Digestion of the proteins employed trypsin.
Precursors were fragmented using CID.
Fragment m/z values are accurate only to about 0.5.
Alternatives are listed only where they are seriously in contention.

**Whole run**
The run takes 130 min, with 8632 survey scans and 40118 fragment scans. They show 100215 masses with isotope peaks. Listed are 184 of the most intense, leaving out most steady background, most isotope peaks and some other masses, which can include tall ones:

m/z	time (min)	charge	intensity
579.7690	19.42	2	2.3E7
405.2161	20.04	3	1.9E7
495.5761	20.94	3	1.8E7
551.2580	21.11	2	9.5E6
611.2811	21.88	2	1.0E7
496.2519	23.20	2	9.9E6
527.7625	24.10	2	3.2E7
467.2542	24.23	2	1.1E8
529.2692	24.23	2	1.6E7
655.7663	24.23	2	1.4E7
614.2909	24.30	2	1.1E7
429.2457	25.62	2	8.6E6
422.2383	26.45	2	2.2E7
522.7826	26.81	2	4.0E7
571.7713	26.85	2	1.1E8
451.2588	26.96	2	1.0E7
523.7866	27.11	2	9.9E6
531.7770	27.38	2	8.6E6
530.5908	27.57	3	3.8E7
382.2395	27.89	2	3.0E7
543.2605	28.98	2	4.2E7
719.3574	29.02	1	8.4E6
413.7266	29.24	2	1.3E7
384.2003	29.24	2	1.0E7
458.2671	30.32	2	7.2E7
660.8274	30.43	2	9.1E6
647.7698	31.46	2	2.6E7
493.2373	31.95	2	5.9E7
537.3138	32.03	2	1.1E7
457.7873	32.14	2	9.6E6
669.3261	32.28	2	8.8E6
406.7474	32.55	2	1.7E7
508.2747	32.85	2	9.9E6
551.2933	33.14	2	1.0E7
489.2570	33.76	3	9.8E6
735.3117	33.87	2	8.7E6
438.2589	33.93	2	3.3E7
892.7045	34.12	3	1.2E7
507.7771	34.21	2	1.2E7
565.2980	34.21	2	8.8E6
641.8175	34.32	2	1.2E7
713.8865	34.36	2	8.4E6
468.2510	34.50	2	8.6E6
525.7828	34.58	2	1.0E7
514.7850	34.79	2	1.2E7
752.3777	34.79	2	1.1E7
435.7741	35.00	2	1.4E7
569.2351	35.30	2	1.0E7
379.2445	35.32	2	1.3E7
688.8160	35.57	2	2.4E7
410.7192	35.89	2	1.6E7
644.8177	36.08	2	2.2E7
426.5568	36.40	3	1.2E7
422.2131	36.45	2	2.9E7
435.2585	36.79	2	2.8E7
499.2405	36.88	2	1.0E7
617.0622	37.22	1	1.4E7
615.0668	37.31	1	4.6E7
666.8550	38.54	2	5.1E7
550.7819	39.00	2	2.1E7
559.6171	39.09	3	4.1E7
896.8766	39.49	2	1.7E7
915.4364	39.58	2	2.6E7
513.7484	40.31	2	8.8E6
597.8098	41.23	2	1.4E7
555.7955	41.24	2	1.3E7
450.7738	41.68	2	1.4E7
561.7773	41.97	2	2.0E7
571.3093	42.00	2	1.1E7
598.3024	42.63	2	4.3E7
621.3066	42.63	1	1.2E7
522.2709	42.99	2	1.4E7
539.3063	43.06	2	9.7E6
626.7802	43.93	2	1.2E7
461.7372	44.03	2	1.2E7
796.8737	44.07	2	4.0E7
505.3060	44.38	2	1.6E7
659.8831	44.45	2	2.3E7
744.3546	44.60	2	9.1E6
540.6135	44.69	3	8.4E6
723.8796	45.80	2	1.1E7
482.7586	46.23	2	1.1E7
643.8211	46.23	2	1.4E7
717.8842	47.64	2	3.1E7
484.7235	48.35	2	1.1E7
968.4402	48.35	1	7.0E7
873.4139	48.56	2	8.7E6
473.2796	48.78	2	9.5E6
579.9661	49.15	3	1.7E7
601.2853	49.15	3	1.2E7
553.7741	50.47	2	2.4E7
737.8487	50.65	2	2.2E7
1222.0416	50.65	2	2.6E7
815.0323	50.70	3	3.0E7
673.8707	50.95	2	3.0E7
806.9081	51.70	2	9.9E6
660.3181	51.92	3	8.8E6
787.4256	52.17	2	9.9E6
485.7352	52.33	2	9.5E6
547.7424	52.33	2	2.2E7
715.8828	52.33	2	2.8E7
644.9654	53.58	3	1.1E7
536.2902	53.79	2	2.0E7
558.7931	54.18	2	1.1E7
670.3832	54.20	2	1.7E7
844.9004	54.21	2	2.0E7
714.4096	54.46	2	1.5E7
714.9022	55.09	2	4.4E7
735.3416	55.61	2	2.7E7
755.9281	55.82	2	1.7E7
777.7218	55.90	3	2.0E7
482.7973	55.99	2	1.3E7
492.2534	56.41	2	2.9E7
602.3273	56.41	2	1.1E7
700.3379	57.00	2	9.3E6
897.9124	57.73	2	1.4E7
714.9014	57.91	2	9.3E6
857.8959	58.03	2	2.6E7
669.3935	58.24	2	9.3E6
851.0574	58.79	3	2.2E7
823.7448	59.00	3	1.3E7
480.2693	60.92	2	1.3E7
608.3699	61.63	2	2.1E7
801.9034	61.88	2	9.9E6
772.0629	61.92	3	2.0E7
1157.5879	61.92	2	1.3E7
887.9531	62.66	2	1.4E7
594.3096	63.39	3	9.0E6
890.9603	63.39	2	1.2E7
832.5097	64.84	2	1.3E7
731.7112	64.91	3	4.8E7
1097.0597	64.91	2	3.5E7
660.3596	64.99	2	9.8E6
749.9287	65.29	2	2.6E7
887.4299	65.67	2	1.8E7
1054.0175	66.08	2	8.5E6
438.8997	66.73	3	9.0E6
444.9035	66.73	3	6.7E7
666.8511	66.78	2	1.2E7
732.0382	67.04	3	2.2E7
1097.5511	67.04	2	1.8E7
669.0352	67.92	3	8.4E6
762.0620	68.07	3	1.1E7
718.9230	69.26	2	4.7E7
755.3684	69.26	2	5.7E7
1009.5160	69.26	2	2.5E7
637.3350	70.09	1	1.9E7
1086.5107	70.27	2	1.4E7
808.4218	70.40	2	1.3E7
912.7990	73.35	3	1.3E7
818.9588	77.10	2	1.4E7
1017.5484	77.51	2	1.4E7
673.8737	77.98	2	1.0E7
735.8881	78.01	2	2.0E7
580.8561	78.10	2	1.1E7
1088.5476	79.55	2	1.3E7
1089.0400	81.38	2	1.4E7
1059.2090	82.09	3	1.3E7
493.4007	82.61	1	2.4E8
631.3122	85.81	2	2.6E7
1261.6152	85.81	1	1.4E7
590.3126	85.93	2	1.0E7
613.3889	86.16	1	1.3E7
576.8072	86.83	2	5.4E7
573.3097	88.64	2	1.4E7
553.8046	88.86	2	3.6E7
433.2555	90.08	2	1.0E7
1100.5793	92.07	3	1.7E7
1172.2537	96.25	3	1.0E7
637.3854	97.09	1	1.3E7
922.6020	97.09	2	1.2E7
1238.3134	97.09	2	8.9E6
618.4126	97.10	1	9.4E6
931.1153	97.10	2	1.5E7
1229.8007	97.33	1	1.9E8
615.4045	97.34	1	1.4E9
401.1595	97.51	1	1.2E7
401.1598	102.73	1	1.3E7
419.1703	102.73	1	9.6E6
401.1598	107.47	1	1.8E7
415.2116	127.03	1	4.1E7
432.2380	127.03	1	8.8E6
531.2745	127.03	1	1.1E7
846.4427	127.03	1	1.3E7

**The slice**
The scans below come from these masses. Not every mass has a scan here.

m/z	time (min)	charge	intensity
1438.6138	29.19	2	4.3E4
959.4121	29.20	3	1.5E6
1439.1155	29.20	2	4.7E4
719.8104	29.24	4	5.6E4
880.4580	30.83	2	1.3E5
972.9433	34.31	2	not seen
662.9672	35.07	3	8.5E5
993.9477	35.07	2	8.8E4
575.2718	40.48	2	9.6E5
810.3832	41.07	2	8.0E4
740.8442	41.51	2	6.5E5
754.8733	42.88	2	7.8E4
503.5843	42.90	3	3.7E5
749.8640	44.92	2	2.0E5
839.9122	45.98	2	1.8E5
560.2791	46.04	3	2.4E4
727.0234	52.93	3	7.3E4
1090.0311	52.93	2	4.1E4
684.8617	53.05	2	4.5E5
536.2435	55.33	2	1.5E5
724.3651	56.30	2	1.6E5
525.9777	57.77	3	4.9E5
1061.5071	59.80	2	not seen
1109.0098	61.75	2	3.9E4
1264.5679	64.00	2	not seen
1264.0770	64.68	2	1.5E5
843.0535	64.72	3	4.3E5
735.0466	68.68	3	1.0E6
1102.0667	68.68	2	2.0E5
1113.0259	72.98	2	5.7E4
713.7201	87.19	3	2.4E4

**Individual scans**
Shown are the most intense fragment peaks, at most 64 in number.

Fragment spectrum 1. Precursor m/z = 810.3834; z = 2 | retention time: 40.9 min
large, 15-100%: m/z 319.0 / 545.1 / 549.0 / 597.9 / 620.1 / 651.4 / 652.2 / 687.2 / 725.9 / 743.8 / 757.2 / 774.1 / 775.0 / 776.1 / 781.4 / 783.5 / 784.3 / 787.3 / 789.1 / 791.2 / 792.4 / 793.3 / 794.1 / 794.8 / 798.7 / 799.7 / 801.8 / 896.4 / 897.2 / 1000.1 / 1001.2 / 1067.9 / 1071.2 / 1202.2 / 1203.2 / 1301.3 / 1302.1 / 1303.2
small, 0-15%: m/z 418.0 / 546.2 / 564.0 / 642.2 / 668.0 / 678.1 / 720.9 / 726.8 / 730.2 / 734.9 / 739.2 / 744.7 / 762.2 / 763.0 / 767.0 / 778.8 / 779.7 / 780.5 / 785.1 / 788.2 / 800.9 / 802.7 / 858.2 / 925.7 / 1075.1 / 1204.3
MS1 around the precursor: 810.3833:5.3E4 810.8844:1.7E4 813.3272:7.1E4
Peptide call: KLESSPSEAAAMVAND
Assignment confidence: 0.99
Interpreted peaks:
b13^2: 651.4
b12: 1202.2
b11: 1071.2
b13: 1301.3
b12 isotope: 1203.2
y6: 620.1
y3: 319.0
b5: 545.1
y5: 549.0
b10: 1000.1
y11: 1075.1
y4: 418.0
y8: 762.2
b8: 858.2
b6: 642.2

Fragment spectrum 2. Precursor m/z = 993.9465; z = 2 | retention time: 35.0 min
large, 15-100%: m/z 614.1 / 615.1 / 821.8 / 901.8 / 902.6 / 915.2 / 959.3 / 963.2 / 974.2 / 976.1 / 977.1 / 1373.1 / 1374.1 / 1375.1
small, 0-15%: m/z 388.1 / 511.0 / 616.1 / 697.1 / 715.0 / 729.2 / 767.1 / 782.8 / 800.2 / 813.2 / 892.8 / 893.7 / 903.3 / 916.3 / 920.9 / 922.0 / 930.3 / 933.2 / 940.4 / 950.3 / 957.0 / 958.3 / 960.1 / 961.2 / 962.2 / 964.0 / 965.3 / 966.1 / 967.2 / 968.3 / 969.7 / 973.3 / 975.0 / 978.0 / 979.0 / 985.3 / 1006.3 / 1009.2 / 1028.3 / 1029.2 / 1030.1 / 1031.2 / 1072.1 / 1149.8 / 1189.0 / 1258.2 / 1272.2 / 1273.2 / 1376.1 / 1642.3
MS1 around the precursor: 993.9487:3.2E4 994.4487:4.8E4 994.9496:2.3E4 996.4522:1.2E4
Peptide call: SPC[Carbamidomethyl]PASDNKDWDPEIQK
Assignment confidence: 0.99
Interpreted peaks:
y5: 614.1
b12: 1373.1
b12 isotope: 1374.1
y5 isotope: 615.1
y15^2: 901.8
y14^2: 821.8
y7: 915.2
y3: 388.1
y10 isotope: 1273.2
y10: 1272.2
b9: 957.0
y16^2: 950.3
b7: 715.0
y15-18^2: 892.8
b11: 1258.2
y7 isotope: 916.3
y6: 729.2
b10: 1072.1
b14^2: 800.2
b7-18: 697.1

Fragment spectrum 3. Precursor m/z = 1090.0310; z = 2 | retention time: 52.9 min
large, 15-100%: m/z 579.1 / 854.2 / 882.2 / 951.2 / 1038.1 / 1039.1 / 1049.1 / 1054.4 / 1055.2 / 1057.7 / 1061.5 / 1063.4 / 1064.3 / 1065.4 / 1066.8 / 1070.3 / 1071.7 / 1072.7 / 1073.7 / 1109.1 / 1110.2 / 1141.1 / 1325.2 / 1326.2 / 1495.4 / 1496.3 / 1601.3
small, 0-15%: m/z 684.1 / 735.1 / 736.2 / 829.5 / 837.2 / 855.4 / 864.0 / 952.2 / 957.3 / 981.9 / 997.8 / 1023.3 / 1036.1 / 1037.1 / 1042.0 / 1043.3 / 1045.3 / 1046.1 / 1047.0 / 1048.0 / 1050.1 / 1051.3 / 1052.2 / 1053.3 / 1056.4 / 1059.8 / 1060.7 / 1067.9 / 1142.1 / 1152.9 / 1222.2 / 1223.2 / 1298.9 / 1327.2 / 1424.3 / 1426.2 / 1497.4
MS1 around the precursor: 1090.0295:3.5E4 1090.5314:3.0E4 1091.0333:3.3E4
Peptide call: IAQASNVAVCLASSEGVSEESK
Assignment confidence: 0.99
Interpreted peaks:
y10: 1038.1
y5: 579.1
y13 isotope: 1326.2
y13: 1325.2
y15: 1495.4
y15 isotope: 1496.3
y10 isotope: 1039.1
y11: 1109.1
b11: 1070.3
y9: 951.2
b9: 854.2
y11 isotope: 1110.2
y14: 1424.3
y7: 735.1
y9 isotope: 952.2
y8: 864.0
y20^2: 997.8
b11-17: 1053.3
b10: 957.3
y12: 1222.2
b9-17: 837.2
b7: 684.1
b9 isotope: 855.4

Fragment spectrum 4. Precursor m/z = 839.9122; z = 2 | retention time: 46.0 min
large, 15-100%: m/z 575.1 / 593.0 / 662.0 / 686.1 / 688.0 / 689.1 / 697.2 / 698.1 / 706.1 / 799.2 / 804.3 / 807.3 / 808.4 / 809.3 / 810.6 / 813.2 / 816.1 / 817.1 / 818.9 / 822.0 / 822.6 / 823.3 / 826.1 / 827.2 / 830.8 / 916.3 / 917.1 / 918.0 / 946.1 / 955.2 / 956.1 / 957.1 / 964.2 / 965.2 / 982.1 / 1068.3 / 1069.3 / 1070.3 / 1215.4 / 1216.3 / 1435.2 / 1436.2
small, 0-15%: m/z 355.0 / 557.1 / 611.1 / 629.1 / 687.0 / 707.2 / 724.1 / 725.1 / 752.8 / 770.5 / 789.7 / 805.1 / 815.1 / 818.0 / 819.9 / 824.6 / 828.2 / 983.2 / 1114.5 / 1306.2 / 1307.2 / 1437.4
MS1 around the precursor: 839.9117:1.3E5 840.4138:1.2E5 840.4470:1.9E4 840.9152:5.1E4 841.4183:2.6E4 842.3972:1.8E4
Peptide call: SSSTTFLEEPVQEPK
Assignment confidence: 0.99
Interpreted peaks:
y6: 697.2
y7: 826.1
y8: 955.2
y9: 1068.3
y6 isotope: 698.1
y7 isotope: 827.2
y8 isotope: 956.1
b9: 982.1
b9-18: 964.2
b6-18: 593.0
y10: 1215.4
b7-18: 706.1
prec-18^2: 830.8
b9-18 isotope: 965.2
b12: 1306.2
y13^2: 752.8
b6: 611.1
b9 isotope: 983.2
b7: 724.1
b12 isotope: 1307.2

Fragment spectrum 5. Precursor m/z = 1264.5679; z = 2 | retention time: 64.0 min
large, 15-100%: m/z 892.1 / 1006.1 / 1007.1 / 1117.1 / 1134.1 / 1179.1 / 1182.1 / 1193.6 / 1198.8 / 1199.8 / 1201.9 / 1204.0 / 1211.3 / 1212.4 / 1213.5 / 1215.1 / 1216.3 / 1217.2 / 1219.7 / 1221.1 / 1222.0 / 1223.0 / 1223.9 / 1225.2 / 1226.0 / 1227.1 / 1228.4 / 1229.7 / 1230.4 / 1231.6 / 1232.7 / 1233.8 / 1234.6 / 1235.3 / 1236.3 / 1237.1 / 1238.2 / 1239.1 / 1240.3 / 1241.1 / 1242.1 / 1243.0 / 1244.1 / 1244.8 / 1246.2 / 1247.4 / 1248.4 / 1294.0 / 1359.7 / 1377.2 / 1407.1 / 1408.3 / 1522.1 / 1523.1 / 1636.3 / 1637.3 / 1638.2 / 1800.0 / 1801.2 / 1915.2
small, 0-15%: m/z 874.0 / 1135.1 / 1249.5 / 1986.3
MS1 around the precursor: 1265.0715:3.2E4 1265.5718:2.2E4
Peptide call: SGLLTAADYN[Deamidated]NLC[Carbamidomethyl]QC[Carbamidomethyl]ENLDDIK
Assignment confidence: 0.30
Competing matches: SGLLTAADYNNLC[Carbamidomethyl]QC[Carbamidomethyl]EN[Deamidated]LDDIK (prob. 0.20); SGLLTAADYNN[Deamidated]LC[Carbamidomethyl]QC[Carbamidomethyl]ENLDDIK (prob. 0.05)
These differ only in where the modification sits.
Interpreted peaks, assuming the first:
y13: 1636.3
y13 isotope: 1637.3
b12: 1234.6
b10: 1007.1
b12-18: 1216.3
b9: 892.1
y9: 1134.1
y21^2: 1221.1
y8: 1006.1
b12-18 isotope: 1217.2
b13-17: 1377.2
b9-18: 874.0
y9 isotope: 1135.1

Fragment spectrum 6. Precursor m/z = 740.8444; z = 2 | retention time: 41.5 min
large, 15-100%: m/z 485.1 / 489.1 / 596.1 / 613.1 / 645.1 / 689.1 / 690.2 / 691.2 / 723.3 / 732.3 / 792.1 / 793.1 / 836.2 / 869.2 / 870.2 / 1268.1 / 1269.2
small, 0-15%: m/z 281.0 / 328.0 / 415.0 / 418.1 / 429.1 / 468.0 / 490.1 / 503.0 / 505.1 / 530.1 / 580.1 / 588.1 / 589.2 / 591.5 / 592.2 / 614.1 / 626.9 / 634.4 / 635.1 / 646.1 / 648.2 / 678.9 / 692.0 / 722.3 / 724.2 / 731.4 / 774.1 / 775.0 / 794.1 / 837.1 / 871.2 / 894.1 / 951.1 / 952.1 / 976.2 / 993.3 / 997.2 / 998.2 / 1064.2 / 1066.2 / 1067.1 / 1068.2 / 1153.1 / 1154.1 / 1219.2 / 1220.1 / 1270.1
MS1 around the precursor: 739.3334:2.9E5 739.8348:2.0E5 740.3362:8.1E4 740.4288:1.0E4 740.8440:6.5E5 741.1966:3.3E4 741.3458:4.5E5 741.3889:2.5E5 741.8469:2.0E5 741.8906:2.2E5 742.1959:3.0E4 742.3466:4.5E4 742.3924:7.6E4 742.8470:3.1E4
Peptide call: VLDSDDFPSSGVDK
Assignment confidence: 0.99
Interpreted peaks:
y7: 689.1
y7 isotope: 690.2
b7: 792.1
y12: 1268.1
y12 isotope: 1269.2
y8: 836.2
b6: 645.1
b7 isotope: 793.1
y11: 1153.1
prec-18^2: 731.4
y10: 1066.2
y9: 951.1
y4: 418.1
y8 isotope: 837.1
y6: 592.2
y11 isotope: 1154.1
y5: 505.1
b3: 328.0
b5: 530.1
y9 isotope: 952.1
b7-18: 774.1
b4: 415.0
y10 isotope: 1067.1
b6 isotope: 646.1
b9: 976.2
b12: 1219.2
b12 isotope: 1220.1

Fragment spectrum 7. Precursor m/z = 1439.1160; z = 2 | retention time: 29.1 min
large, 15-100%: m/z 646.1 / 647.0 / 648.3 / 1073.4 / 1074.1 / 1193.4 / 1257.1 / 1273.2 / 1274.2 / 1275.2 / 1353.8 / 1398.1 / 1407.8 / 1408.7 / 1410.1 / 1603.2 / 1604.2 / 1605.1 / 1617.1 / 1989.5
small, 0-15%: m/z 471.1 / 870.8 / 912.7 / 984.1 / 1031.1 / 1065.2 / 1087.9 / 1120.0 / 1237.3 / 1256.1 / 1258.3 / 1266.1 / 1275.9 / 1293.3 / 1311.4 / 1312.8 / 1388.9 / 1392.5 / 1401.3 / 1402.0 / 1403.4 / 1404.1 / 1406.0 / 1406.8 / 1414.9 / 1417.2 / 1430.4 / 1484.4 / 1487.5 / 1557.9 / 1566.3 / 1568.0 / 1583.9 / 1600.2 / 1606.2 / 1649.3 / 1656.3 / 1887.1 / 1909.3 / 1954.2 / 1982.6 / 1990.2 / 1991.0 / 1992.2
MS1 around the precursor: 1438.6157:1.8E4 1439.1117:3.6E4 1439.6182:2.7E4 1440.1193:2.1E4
Peptide call: SQEEQERPSSDYETTGAGYDSAQGQR selected as M+1
Assignment confidence: 0.65
Interpreted peaks:
y15: 1603.2
b11: 1273.2
y6: 646.1
b11 isotope: 1274.2
y15 isotope: 1604.2
y20^2: 1073.4
y19: 1989.5
y6 isotope: 647.0
b11-17: 1256.1
b8: 984.1
y13: 1311.4
y13-18: 1293.3
b14-17: 1649.3
b16^2: 912.7

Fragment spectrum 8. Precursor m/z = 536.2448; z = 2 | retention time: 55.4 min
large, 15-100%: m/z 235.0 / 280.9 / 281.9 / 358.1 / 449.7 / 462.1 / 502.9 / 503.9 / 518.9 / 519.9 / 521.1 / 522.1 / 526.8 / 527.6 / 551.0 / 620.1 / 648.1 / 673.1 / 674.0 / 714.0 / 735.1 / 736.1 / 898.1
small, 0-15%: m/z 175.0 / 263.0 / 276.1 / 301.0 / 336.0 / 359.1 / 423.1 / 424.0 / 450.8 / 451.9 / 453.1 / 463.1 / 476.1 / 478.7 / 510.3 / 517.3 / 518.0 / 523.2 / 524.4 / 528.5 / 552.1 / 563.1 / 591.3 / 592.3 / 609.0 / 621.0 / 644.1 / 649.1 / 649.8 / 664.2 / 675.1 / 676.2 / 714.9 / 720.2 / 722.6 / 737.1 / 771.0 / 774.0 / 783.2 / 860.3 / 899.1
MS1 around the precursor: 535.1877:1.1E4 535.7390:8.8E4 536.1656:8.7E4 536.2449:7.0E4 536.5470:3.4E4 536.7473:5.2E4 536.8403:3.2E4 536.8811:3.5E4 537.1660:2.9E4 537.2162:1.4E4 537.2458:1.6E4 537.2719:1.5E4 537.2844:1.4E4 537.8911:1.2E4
Peptide call: [Acetyl]-MDYVYGPGK
Assignment confidence: 0.99
Interpreted peaks:
y8^2: 449.7
y5: 521.1
prec-18^2: 526.8
y4: 358.1
b4: 551.0
b5: 714.0
y5 isotope: 522.1
y6: 620.1
y8: 898.1
b3: 451.9
b5 isotope: 714.9
b6: 771.0
b4 isotope: 552.1
y3: 301.0
y8 isotope: 899.1
y7: 783.2
y4 isotope: 359.1
y6 isotope: 621.0

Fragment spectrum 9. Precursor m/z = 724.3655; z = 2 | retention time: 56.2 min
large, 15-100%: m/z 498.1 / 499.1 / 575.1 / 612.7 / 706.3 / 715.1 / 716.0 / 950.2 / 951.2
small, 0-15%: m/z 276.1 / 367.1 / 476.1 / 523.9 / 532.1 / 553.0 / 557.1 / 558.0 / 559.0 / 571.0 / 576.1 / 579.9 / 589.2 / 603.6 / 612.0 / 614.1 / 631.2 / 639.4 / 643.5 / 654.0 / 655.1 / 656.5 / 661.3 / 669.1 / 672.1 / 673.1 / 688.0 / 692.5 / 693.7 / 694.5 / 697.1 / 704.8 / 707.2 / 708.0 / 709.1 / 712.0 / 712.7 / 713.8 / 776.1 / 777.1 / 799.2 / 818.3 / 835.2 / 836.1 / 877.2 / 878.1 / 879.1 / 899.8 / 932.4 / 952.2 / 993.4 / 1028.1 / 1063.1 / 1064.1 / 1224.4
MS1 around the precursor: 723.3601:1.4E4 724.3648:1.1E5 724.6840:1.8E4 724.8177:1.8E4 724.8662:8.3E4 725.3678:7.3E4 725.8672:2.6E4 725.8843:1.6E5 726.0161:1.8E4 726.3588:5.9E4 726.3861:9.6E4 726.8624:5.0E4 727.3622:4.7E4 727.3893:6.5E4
Peptide call: AVTLWTYDPPER
Assignment confidence: 0.99
Interpreted peaks:
y4: 498.1
b8: 950.2
y4 isotope: 499.1
prec-18^2: 715.1
b8 isotope: 951.2
y7: 877.2
y6: 776.1
b5: 571.0
y10^2: 639.4
b6: 672.1
b7: 835.2
y6 isotope: 777.1
b4-18: 367.1
b5-18: 553.0
b6 isotope: 673.1
y8^2: 532.1

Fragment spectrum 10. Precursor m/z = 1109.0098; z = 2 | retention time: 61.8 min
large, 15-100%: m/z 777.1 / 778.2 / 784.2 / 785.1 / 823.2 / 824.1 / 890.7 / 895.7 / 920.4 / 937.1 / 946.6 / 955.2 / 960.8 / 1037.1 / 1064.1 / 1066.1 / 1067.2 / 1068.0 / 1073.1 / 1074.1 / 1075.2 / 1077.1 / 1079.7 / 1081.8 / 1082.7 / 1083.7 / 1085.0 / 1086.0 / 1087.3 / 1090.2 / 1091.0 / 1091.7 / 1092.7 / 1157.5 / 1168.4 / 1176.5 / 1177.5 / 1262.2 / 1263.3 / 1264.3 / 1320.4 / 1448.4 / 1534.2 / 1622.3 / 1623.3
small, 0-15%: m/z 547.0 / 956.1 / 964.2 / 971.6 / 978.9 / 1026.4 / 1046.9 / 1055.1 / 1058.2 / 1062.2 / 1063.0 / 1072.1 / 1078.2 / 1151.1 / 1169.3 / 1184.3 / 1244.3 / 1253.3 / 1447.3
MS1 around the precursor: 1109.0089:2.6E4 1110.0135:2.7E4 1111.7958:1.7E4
Peptide call: DGYM[Oxidation]ISSGQPVNEYIDSAVR
Assignment confidence: 0.90
Interpreted peaks:
y11: 1262.2
y11 isotope: 1263.3
b9: 955.2
y9: 1066.1
y9 isotope: 1067.2
b9-18: 937.1
y13 isotope: 1448.4
y7: 823.2
y13: 1447.3
b9 isotope: 956.1
b11: 1151.1
y5: 547.0
y11-18: 1244.3

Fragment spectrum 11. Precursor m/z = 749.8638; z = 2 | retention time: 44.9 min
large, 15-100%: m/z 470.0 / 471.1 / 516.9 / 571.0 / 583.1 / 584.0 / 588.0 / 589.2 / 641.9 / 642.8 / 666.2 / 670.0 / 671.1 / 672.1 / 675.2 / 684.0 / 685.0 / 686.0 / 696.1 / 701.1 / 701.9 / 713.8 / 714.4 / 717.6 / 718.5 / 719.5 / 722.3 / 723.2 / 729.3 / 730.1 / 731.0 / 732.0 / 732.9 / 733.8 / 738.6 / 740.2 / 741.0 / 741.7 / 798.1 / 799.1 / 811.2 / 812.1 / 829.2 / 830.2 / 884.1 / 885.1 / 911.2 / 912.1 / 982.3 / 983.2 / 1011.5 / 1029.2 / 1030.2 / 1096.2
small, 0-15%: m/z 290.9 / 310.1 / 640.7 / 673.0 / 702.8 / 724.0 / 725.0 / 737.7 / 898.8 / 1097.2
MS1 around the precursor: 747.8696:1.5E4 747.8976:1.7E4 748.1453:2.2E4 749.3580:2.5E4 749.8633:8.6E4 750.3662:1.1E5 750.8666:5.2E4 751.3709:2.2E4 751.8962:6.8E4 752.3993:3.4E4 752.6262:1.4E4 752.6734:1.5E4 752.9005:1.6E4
Peptide call: LSDSNALQSIC[Carbamidomethyl]YK
Assignment confidence: 0.99
Interpreted peaks:
y5: 670.0
y3: 470.0
y6: 798.1
prec-18^2: 741.0
y5 isotope: 671.1
y7: 911.2
y6 isotope: 799.1
y7 isotope: 912.1
y3 isotope: 471.1
y4: 583.1
y8: 982.3
b6: 588.0
b8: 829.2
b8-18: 811.2
b10: 1029.2
y9: 1096.2
b7: 701.1
b5: 516.9
y9 isotope: 1097.2
y2: 310.1

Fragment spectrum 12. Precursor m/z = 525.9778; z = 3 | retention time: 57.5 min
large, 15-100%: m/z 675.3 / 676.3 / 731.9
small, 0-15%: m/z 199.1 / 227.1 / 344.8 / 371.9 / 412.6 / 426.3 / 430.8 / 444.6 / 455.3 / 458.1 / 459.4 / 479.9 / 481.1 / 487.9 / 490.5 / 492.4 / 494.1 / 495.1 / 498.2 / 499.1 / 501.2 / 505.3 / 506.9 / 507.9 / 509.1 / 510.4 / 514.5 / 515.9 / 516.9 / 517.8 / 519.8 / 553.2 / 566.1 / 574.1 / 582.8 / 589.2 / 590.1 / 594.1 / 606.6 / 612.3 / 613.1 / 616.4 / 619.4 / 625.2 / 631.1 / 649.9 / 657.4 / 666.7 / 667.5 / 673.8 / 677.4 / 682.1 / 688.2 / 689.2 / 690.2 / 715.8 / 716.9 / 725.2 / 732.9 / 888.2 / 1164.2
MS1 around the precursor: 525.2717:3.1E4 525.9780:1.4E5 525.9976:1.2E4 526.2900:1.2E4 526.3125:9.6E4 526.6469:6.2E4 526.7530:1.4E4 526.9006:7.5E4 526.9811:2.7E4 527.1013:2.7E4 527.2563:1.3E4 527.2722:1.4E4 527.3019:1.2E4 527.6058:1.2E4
Peptide call: IIGKPESYVMVVLK
Assignment confidence: 0.99
Interpreted peaks:
y12^2: 675.3
y13^2: 731.9
a2: 199.1
b2: 227.1
y5: 589.2
y6: 688.2
b9^2: 494.1
b5: 509.1
y7^2: 426.3
y10^2: 582.8
y6 isotope: 689.2
y6^2: 344.8
y5 isotope: 590.1

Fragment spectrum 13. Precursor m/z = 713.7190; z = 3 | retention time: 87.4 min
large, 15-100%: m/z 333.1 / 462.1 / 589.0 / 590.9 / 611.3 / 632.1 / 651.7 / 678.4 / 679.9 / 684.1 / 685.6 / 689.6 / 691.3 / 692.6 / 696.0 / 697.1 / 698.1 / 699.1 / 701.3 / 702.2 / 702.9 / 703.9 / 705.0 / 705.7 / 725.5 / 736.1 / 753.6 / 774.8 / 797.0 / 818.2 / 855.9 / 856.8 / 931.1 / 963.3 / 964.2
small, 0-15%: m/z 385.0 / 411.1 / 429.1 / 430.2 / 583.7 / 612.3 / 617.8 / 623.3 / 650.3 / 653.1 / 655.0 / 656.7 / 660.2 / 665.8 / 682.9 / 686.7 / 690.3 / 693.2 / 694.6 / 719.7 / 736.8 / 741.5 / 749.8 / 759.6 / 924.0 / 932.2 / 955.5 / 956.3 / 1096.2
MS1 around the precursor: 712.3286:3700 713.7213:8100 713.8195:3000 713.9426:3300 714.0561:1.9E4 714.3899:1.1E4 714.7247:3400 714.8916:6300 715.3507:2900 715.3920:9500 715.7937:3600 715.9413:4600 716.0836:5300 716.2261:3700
Peptide call: IDTVPELPLVVSDAVESVEK
Assignment confidence: 0.80
Interpreted peaks:
y16^2: 855.9
b11^2: 589.0
y9: 963.3
y4: 462.1
b14^2: 725.5
y6: 690.3
y18^2: 956.3

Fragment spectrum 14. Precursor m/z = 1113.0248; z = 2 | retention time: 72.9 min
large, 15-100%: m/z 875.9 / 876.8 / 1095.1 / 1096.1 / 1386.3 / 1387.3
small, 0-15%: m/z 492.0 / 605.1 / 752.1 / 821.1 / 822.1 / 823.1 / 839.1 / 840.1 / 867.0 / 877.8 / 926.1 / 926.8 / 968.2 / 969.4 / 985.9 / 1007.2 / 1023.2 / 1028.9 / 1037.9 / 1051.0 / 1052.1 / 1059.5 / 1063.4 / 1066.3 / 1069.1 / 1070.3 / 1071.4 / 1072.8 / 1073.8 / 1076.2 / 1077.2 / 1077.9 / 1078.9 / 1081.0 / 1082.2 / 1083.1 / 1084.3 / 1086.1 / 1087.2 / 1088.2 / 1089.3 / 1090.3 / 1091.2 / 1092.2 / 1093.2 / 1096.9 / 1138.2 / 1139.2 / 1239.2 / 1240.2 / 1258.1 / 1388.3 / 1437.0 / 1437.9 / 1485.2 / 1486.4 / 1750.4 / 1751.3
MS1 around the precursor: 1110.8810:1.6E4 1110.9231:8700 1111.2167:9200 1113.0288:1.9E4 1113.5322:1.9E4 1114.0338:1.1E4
Peptide call: EDETPPAVFTGDTLFIAGC[Carbamidomethyl]GK
Assignment confidence: 0.90
Interpreted peaks:
y17^2: 875.9
y13: 1386.3
y13 isotope: 1387.3
b8: 839.1
b10: 1087.2
b8 isotope: 840.1
y11: 1138.2
b8-18: 821.1
y5: 492.0
y11 isotope: 1139.2
y10-18: 1063.4
y12: 1239.2
y6: 605.1
b10 isotope: 1088.2
y7: 752.1
b9-18: 968.2

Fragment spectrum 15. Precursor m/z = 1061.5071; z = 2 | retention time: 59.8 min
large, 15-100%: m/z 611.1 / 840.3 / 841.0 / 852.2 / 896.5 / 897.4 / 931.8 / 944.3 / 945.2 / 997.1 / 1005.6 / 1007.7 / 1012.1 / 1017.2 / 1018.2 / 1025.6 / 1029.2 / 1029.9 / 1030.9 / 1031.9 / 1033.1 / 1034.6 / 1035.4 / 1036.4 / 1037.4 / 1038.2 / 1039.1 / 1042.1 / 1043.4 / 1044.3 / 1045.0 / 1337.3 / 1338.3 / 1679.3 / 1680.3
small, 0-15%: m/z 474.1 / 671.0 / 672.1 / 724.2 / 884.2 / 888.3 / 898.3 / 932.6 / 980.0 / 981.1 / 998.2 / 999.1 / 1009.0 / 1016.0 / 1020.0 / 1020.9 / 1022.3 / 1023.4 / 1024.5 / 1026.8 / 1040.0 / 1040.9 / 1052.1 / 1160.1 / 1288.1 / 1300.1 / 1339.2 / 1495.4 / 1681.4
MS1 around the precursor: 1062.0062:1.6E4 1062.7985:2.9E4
Peptide call: [Acetyl]-ATDLPMNPQMEQIHGEIR
Assignment confidence: 0.99
Interpreted peaks:
y14^2: 840.3
y15^2: 897.4
y5: 611.1
y4: 474.1
y6: 724.2

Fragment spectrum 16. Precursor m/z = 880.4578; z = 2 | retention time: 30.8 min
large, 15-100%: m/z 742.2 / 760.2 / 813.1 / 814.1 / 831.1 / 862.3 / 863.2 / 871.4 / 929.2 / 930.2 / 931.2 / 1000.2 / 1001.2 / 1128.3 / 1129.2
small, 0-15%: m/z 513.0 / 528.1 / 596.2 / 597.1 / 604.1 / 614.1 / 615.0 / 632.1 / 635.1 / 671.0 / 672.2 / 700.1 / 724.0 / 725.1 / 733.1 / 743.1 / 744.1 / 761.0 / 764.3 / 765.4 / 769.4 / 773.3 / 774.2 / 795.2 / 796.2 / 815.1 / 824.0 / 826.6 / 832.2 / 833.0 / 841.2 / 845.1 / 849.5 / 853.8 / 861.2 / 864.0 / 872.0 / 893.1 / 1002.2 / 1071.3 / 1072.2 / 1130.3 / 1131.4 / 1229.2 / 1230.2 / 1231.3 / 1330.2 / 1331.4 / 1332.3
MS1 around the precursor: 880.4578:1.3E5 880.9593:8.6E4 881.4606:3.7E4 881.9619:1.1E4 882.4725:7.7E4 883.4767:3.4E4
Peptide call: LTSQTTGAAPVEGETVAK
Assignment confidence: 0.99
Interpreted peaks:
y9: 929.2
y9 isotope: 930.2
y10: 1000.2
y12: 1128.3
y12 isotope: 1129.2
b9-18: 813.1
b9: 831.1
prec-18^2: 871.4
b8-18: 742.2
b8: 760.2
y13: 1229.2
y8: 832.2
y11: 1071.3
y7: 733.1
b6-18: 614.1
b6: 632.1
y11 isotope: 1072.2
b5-18: 513.0
b7-18: 671.0
y8 isotope: 833.0

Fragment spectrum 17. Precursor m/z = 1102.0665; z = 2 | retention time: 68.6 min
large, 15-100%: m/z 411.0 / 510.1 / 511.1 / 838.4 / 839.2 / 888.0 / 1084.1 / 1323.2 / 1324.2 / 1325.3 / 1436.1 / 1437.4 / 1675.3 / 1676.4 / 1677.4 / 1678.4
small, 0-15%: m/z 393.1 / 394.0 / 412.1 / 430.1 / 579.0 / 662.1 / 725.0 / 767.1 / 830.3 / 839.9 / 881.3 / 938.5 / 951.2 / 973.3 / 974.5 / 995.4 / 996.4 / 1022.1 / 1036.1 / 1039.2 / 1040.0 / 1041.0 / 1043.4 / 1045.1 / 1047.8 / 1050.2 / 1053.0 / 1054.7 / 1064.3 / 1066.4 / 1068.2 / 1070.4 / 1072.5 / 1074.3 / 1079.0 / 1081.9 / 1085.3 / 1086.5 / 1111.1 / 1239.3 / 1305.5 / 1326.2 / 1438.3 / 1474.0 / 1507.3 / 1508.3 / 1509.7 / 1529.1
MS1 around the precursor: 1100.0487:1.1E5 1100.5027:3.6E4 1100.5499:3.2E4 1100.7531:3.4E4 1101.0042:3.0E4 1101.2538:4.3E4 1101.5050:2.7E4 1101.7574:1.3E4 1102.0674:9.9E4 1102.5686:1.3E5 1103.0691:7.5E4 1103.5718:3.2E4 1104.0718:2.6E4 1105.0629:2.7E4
Peptide call: [Acetyl]-ATLTVPAALPDAAEDAEQLHK
Assignment confidence: 0.99
Interpreted peaks:
b5-18: 510.1
y16^2: 838.4
y12: 1323.2
y12 isotope: 1324.2
b4-18: 411.0
b5-18 isotope: 511.1
y17^2: 888.0
y7: 839.9
y20^2: 1045.1
y10: 1111.1
b4-18 isotope: 412.1
b8: 767.1
y14: 1507.3
y8-18: 951.2
y12^2: 662.1
y6: 725.0
y9-18: 1022.1
y14 isotope: 1508.3
b11-18: 1074.3
a11: 1064.3
y12-18: 1305.5

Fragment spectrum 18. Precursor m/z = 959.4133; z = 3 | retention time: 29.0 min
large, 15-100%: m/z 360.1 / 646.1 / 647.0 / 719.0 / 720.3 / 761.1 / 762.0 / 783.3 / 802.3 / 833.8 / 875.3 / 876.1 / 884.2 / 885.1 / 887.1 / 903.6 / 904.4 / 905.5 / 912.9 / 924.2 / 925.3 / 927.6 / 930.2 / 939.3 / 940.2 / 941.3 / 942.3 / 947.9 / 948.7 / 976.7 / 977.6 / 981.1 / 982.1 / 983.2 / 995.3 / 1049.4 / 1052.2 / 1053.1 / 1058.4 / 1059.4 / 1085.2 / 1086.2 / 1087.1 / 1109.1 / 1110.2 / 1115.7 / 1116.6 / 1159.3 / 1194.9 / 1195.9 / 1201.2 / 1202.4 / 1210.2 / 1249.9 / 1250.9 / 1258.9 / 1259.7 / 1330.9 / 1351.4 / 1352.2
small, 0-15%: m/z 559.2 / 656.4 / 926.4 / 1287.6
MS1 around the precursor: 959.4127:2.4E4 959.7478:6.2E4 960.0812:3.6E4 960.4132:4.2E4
Peptide call: SQEEQERPSSDYETTGAGYDSAQGQR
Assignment confidence: 0.99
Interpreted peaks:
y9: 981.1
y9 isotope: 982.1
y7: 761.1
b15^2: 884.2
b19^2: 1058.4
b17-18^2: 939.3
y11: 1109.1
y8: 924.2
b23^2: 1258.9
b17^2: 948.7
b16^2: 912.9
y6: 646.1
b14^2: 833.8
y11 isotope: 1110.2
b15-18^2: 875.3
b13^2: 783.3
b7: 887.1
b25^2: 1351.4
b20^2: 1115.7
y17^2 or b16-18^2: 903.6
y3: 360.1
b18^2: 976.7
y7 isotope: 762.0
b19-18^2: 1049.4
y10: 1052.2
y15^2: 802.3
b21^2: 1159.3
y19^2: 995.3
b22^2: 1194.9
y12: 1210.2
y24^2: 1330.9
y6 isotope: 647.0
b23-18^2: 1249.9
b24^2: 1287.6
y5: 559.2
y13^2: 656.4

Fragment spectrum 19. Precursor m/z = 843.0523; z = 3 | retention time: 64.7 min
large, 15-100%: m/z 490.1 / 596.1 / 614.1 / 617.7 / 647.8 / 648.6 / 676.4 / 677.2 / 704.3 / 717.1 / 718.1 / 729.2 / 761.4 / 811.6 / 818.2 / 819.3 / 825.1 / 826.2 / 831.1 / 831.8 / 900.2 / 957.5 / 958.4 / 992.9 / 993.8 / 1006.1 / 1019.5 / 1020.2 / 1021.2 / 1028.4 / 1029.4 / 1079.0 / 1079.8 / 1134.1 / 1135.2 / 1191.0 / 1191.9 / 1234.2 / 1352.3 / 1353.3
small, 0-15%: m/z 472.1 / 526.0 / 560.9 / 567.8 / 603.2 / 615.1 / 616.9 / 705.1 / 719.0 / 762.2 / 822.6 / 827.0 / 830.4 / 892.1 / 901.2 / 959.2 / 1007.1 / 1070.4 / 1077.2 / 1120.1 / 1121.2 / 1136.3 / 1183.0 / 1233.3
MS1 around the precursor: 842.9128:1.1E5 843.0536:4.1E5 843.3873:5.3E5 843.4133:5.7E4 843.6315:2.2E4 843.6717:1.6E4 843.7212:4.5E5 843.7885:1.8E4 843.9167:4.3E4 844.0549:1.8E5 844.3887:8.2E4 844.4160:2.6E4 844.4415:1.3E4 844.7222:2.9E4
Peptide call: SGLLTAADYNNLC[Carbamidomethyl]QC[Carbamidomethyl]ENLDDIK
Assignment confidence: 0.99
Interpreted peaks:
y15^2: 957.5
y14^2: 900.2
y18^2: 1079.0
y19^2: 1135.2
y10^2: 647.8
y9: 1134.1
b21^2: 1191.0
y16^2: 992.9
b18^2: 1019.5
y11^2: 704.3
b7: 614.1
y13^2: 818.2
y8 or b10: 1006.1
y12^2 or b14^2: 761.4
y17^2: 1028.4
b8: 729.2
y4: 490.1
b7-18: 596.1
y6: 717.1
y5: 603.2
b9: 892.1
b12: 1233.3
b12^2: 616.9
b7 isotope: 615.1
b11^2: 560.9
b11: 1120.1
b5: 472.1

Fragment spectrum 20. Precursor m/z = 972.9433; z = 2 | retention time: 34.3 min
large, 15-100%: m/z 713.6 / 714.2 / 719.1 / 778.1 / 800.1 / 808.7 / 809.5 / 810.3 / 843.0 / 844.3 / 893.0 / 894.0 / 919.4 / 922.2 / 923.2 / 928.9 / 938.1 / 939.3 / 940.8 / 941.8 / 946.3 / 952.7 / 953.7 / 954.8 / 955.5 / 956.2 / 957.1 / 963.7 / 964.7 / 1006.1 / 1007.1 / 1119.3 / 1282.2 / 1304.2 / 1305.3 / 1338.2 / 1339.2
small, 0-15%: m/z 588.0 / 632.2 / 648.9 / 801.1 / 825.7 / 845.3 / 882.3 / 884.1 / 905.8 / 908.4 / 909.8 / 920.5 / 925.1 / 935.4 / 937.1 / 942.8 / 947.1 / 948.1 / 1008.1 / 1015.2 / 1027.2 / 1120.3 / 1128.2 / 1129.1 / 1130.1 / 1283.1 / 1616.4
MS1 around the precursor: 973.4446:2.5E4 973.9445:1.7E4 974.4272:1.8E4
Peptide call: QEAPSQGQLLDENDSADK
Assignment confidence: 0.99
Interpreted peaks:
y15^2: 808.7
y8: 893.0
y16^2: 844.3
y9: 1006.1
prec-18^2: 963.7
y8 isotope: 894.0
y12: 1304.2
y12 isotope: 1305.3
b9-17: 922.2
y9 isotope: 1007.1
y10: 1119.3
y7: 778.1
y6: 648.9
y15: 1616.4
y10 isotope: 1120.3

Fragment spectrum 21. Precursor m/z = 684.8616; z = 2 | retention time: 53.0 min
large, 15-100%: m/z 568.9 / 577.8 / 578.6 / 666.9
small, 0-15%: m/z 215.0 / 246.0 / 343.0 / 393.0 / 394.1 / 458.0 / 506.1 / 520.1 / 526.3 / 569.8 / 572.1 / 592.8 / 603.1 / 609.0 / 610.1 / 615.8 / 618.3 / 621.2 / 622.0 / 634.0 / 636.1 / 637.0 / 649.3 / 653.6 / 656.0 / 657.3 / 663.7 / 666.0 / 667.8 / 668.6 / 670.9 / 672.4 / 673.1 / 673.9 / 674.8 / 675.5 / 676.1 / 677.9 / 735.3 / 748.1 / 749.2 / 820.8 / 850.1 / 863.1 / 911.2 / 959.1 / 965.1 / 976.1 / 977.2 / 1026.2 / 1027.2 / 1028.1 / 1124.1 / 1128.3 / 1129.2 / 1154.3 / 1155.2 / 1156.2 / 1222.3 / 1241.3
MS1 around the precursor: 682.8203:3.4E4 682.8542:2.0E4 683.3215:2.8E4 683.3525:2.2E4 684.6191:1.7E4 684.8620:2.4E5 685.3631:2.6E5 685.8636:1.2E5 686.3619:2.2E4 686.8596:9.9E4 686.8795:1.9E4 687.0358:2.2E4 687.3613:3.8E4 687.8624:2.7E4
Peptide call: TIQDYNQLFVK
Assignment confidence: 0.99
Interpreted peaks:
y9^2: 577.8
y8: 1026.2
y9: 1154.3
y3: 393.0
y9 isotope: 1155.2
y6: 748.1
y7: 911.2
b8: 976.1
y4: 506.1
y2: 246.0
b10: 1222.3
y3 isotope: 394.1
b7: 863.1
b2: 215.0
b8-17: 959.1
b4: 458.0
b3: 343.0
b8 isotope: 977.2

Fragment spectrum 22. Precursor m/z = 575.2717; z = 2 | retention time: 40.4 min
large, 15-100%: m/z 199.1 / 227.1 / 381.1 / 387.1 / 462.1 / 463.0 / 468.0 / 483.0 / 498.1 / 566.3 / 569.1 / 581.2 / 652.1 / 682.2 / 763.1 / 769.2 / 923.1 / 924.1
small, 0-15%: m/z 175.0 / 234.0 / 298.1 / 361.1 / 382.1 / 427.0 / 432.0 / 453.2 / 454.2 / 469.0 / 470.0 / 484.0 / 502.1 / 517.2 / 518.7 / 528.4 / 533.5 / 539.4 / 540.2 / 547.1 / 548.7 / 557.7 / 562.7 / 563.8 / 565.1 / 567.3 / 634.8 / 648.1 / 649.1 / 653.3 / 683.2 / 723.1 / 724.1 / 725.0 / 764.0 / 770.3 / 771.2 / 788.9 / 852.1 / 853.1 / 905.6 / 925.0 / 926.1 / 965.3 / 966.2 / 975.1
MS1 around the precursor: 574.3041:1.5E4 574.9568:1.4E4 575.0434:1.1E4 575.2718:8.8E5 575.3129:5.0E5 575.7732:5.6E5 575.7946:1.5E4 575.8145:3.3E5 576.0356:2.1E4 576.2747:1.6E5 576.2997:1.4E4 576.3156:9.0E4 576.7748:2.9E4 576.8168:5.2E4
Peptide call: LIC[Carbamidomethyl]DTDAWR
Assignment confidence: 0.99
Interpreted peaks:
y7: 923.1
y7^2: 462.1
y7 isotope: 924.1
prec-18^2: 566.3
a2: 199.1
y6: 763.1
b2: 227.1
b3: 387.1
y6 isotope: 764.0
y7-18^2: 453.2
y2: 361.1
y3: 432.0
y5: 648.1
y4: 547.1
b4: 502.1
y8^2: 518.7
b8: 975.1
y1: 175.0

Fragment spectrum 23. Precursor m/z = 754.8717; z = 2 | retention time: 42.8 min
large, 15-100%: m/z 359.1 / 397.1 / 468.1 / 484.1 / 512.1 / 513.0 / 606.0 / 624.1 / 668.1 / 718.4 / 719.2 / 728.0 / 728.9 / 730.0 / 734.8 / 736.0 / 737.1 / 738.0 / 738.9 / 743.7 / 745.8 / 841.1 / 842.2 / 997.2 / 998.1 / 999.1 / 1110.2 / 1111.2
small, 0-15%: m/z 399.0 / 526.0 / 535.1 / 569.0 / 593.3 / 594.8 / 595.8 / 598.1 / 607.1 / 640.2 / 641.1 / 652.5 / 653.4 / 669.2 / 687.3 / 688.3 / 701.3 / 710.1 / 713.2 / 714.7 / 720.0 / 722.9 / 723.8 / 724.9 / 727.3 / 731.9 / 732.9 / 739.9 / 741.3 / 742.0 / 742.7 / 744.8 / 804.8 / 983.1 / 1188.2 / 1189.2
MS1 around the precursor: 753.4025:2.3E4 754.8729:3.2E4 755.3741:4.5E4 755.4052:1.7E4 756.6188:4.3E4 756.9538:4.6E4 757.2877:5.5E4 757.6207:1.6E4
Peptide call: GFGHIGVTVDDTYK
Assignment confidence: 0.99
Interpreted peaks:
y9: 997.2
y9 isotope: 998.1
b5: 512.1
y11^2: 624.1
prec-18^2: 745.8
b7: 668.1
y7: 841.1
y10: 1110.2
a5: 484.1
y10 isotope: 1111.2
y7 isotope: 842.2
y4: 526.0
b4: 399.0
b7 isotope: 669.2
y5: 641.1
b6: 569.0

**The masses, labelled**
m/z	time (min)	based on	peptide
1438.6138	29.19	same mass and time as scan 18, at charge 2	SQEEQERPSSDYETTGAGYDSAQGQR
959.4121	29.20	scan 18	SQEEQERPSSDYETTGAGYDSAQGQR
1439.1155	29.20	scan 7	SQEEQERPSSDYETTGAGYDSAQGQR selected as M+1 (uncertain)
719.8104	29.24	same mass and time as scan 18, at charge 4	SQEEQERPSSDYETTGAGYDSAQGQR
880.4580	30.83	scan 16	LTSQTTGAAPVEGETVAK
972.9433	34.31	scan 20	QEAPSQGQLLDENDSADK
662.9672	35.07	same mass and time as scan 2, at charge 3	SPC[Carbamidomethyl]PASDNKDWDPEIQK
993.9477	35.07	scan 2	SPC[Carbamidomethyl]PASDNKDWDPEIQK
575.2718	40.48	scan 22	LIC[Carbamidomethyl]DTDAWR
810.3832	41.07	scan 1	KLESSPSEAAAMVAND
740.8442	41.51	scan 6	VLDSDDFPSSGVDK
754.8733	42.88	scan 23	GFGHIGVTVDDTYK
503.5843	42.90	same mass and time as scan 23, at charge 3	GFGHIGVTVDDTYK
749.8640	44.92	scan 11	LSDSNALQSIC[Carbamidomethyl]YK
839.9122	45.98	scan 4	SSSTTFLEEPVQEPK
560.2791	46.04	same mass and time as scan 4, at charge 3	SSSTTFLEEPVQEPK
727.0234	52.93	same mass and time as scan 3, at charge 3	IAQASNVAVCLASSEGVSEESK
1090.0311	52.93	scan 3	IAQASNVAVCLASSEGVSEESK
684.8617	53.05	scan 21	TIQDYNQLFVK
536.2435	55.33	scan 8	[Acetyl]-MDYVYGPGK
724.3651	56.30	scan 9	AVTLWTYDPPER
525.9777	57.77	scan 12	IIGKPESYVMVVLK
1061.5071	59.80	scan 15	[Acetyl]-ATDLPMNPQMEQIHGEIR
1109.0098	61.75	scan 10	DGYM[Oxidation]ISSGQPVNEYIDSAVR
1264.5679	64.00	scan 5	SGLLTAADYN[Deamidated]NLC[Carbamidomethyl]QC[Carbamidomethyl]ENLDDIK (only a guess)
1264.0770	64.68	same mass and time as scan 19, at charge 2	SGLLTAADYNNLC[Carbamidomethyl]QC[Carbamidomethyl]ENLDDIK
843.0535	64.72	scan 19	SGLLTAADYNNLC[Carbamidomethyl]QC[Carbamidomethyl]ENLDDIK
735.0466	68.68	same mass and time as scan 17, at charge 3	[Acetyl]-ATLTVPAALPDAAEDAEQLHK
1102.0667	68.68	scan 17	[Acetyl]-ATLTVPAALPDAAEDAEQLHK
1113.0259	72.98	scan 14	EDETPPAVFTGDTLFIAGC[Carbamidomethyl]GK
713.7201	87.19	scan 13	IDTVPELPLVVSDAVESVEK (uncertain)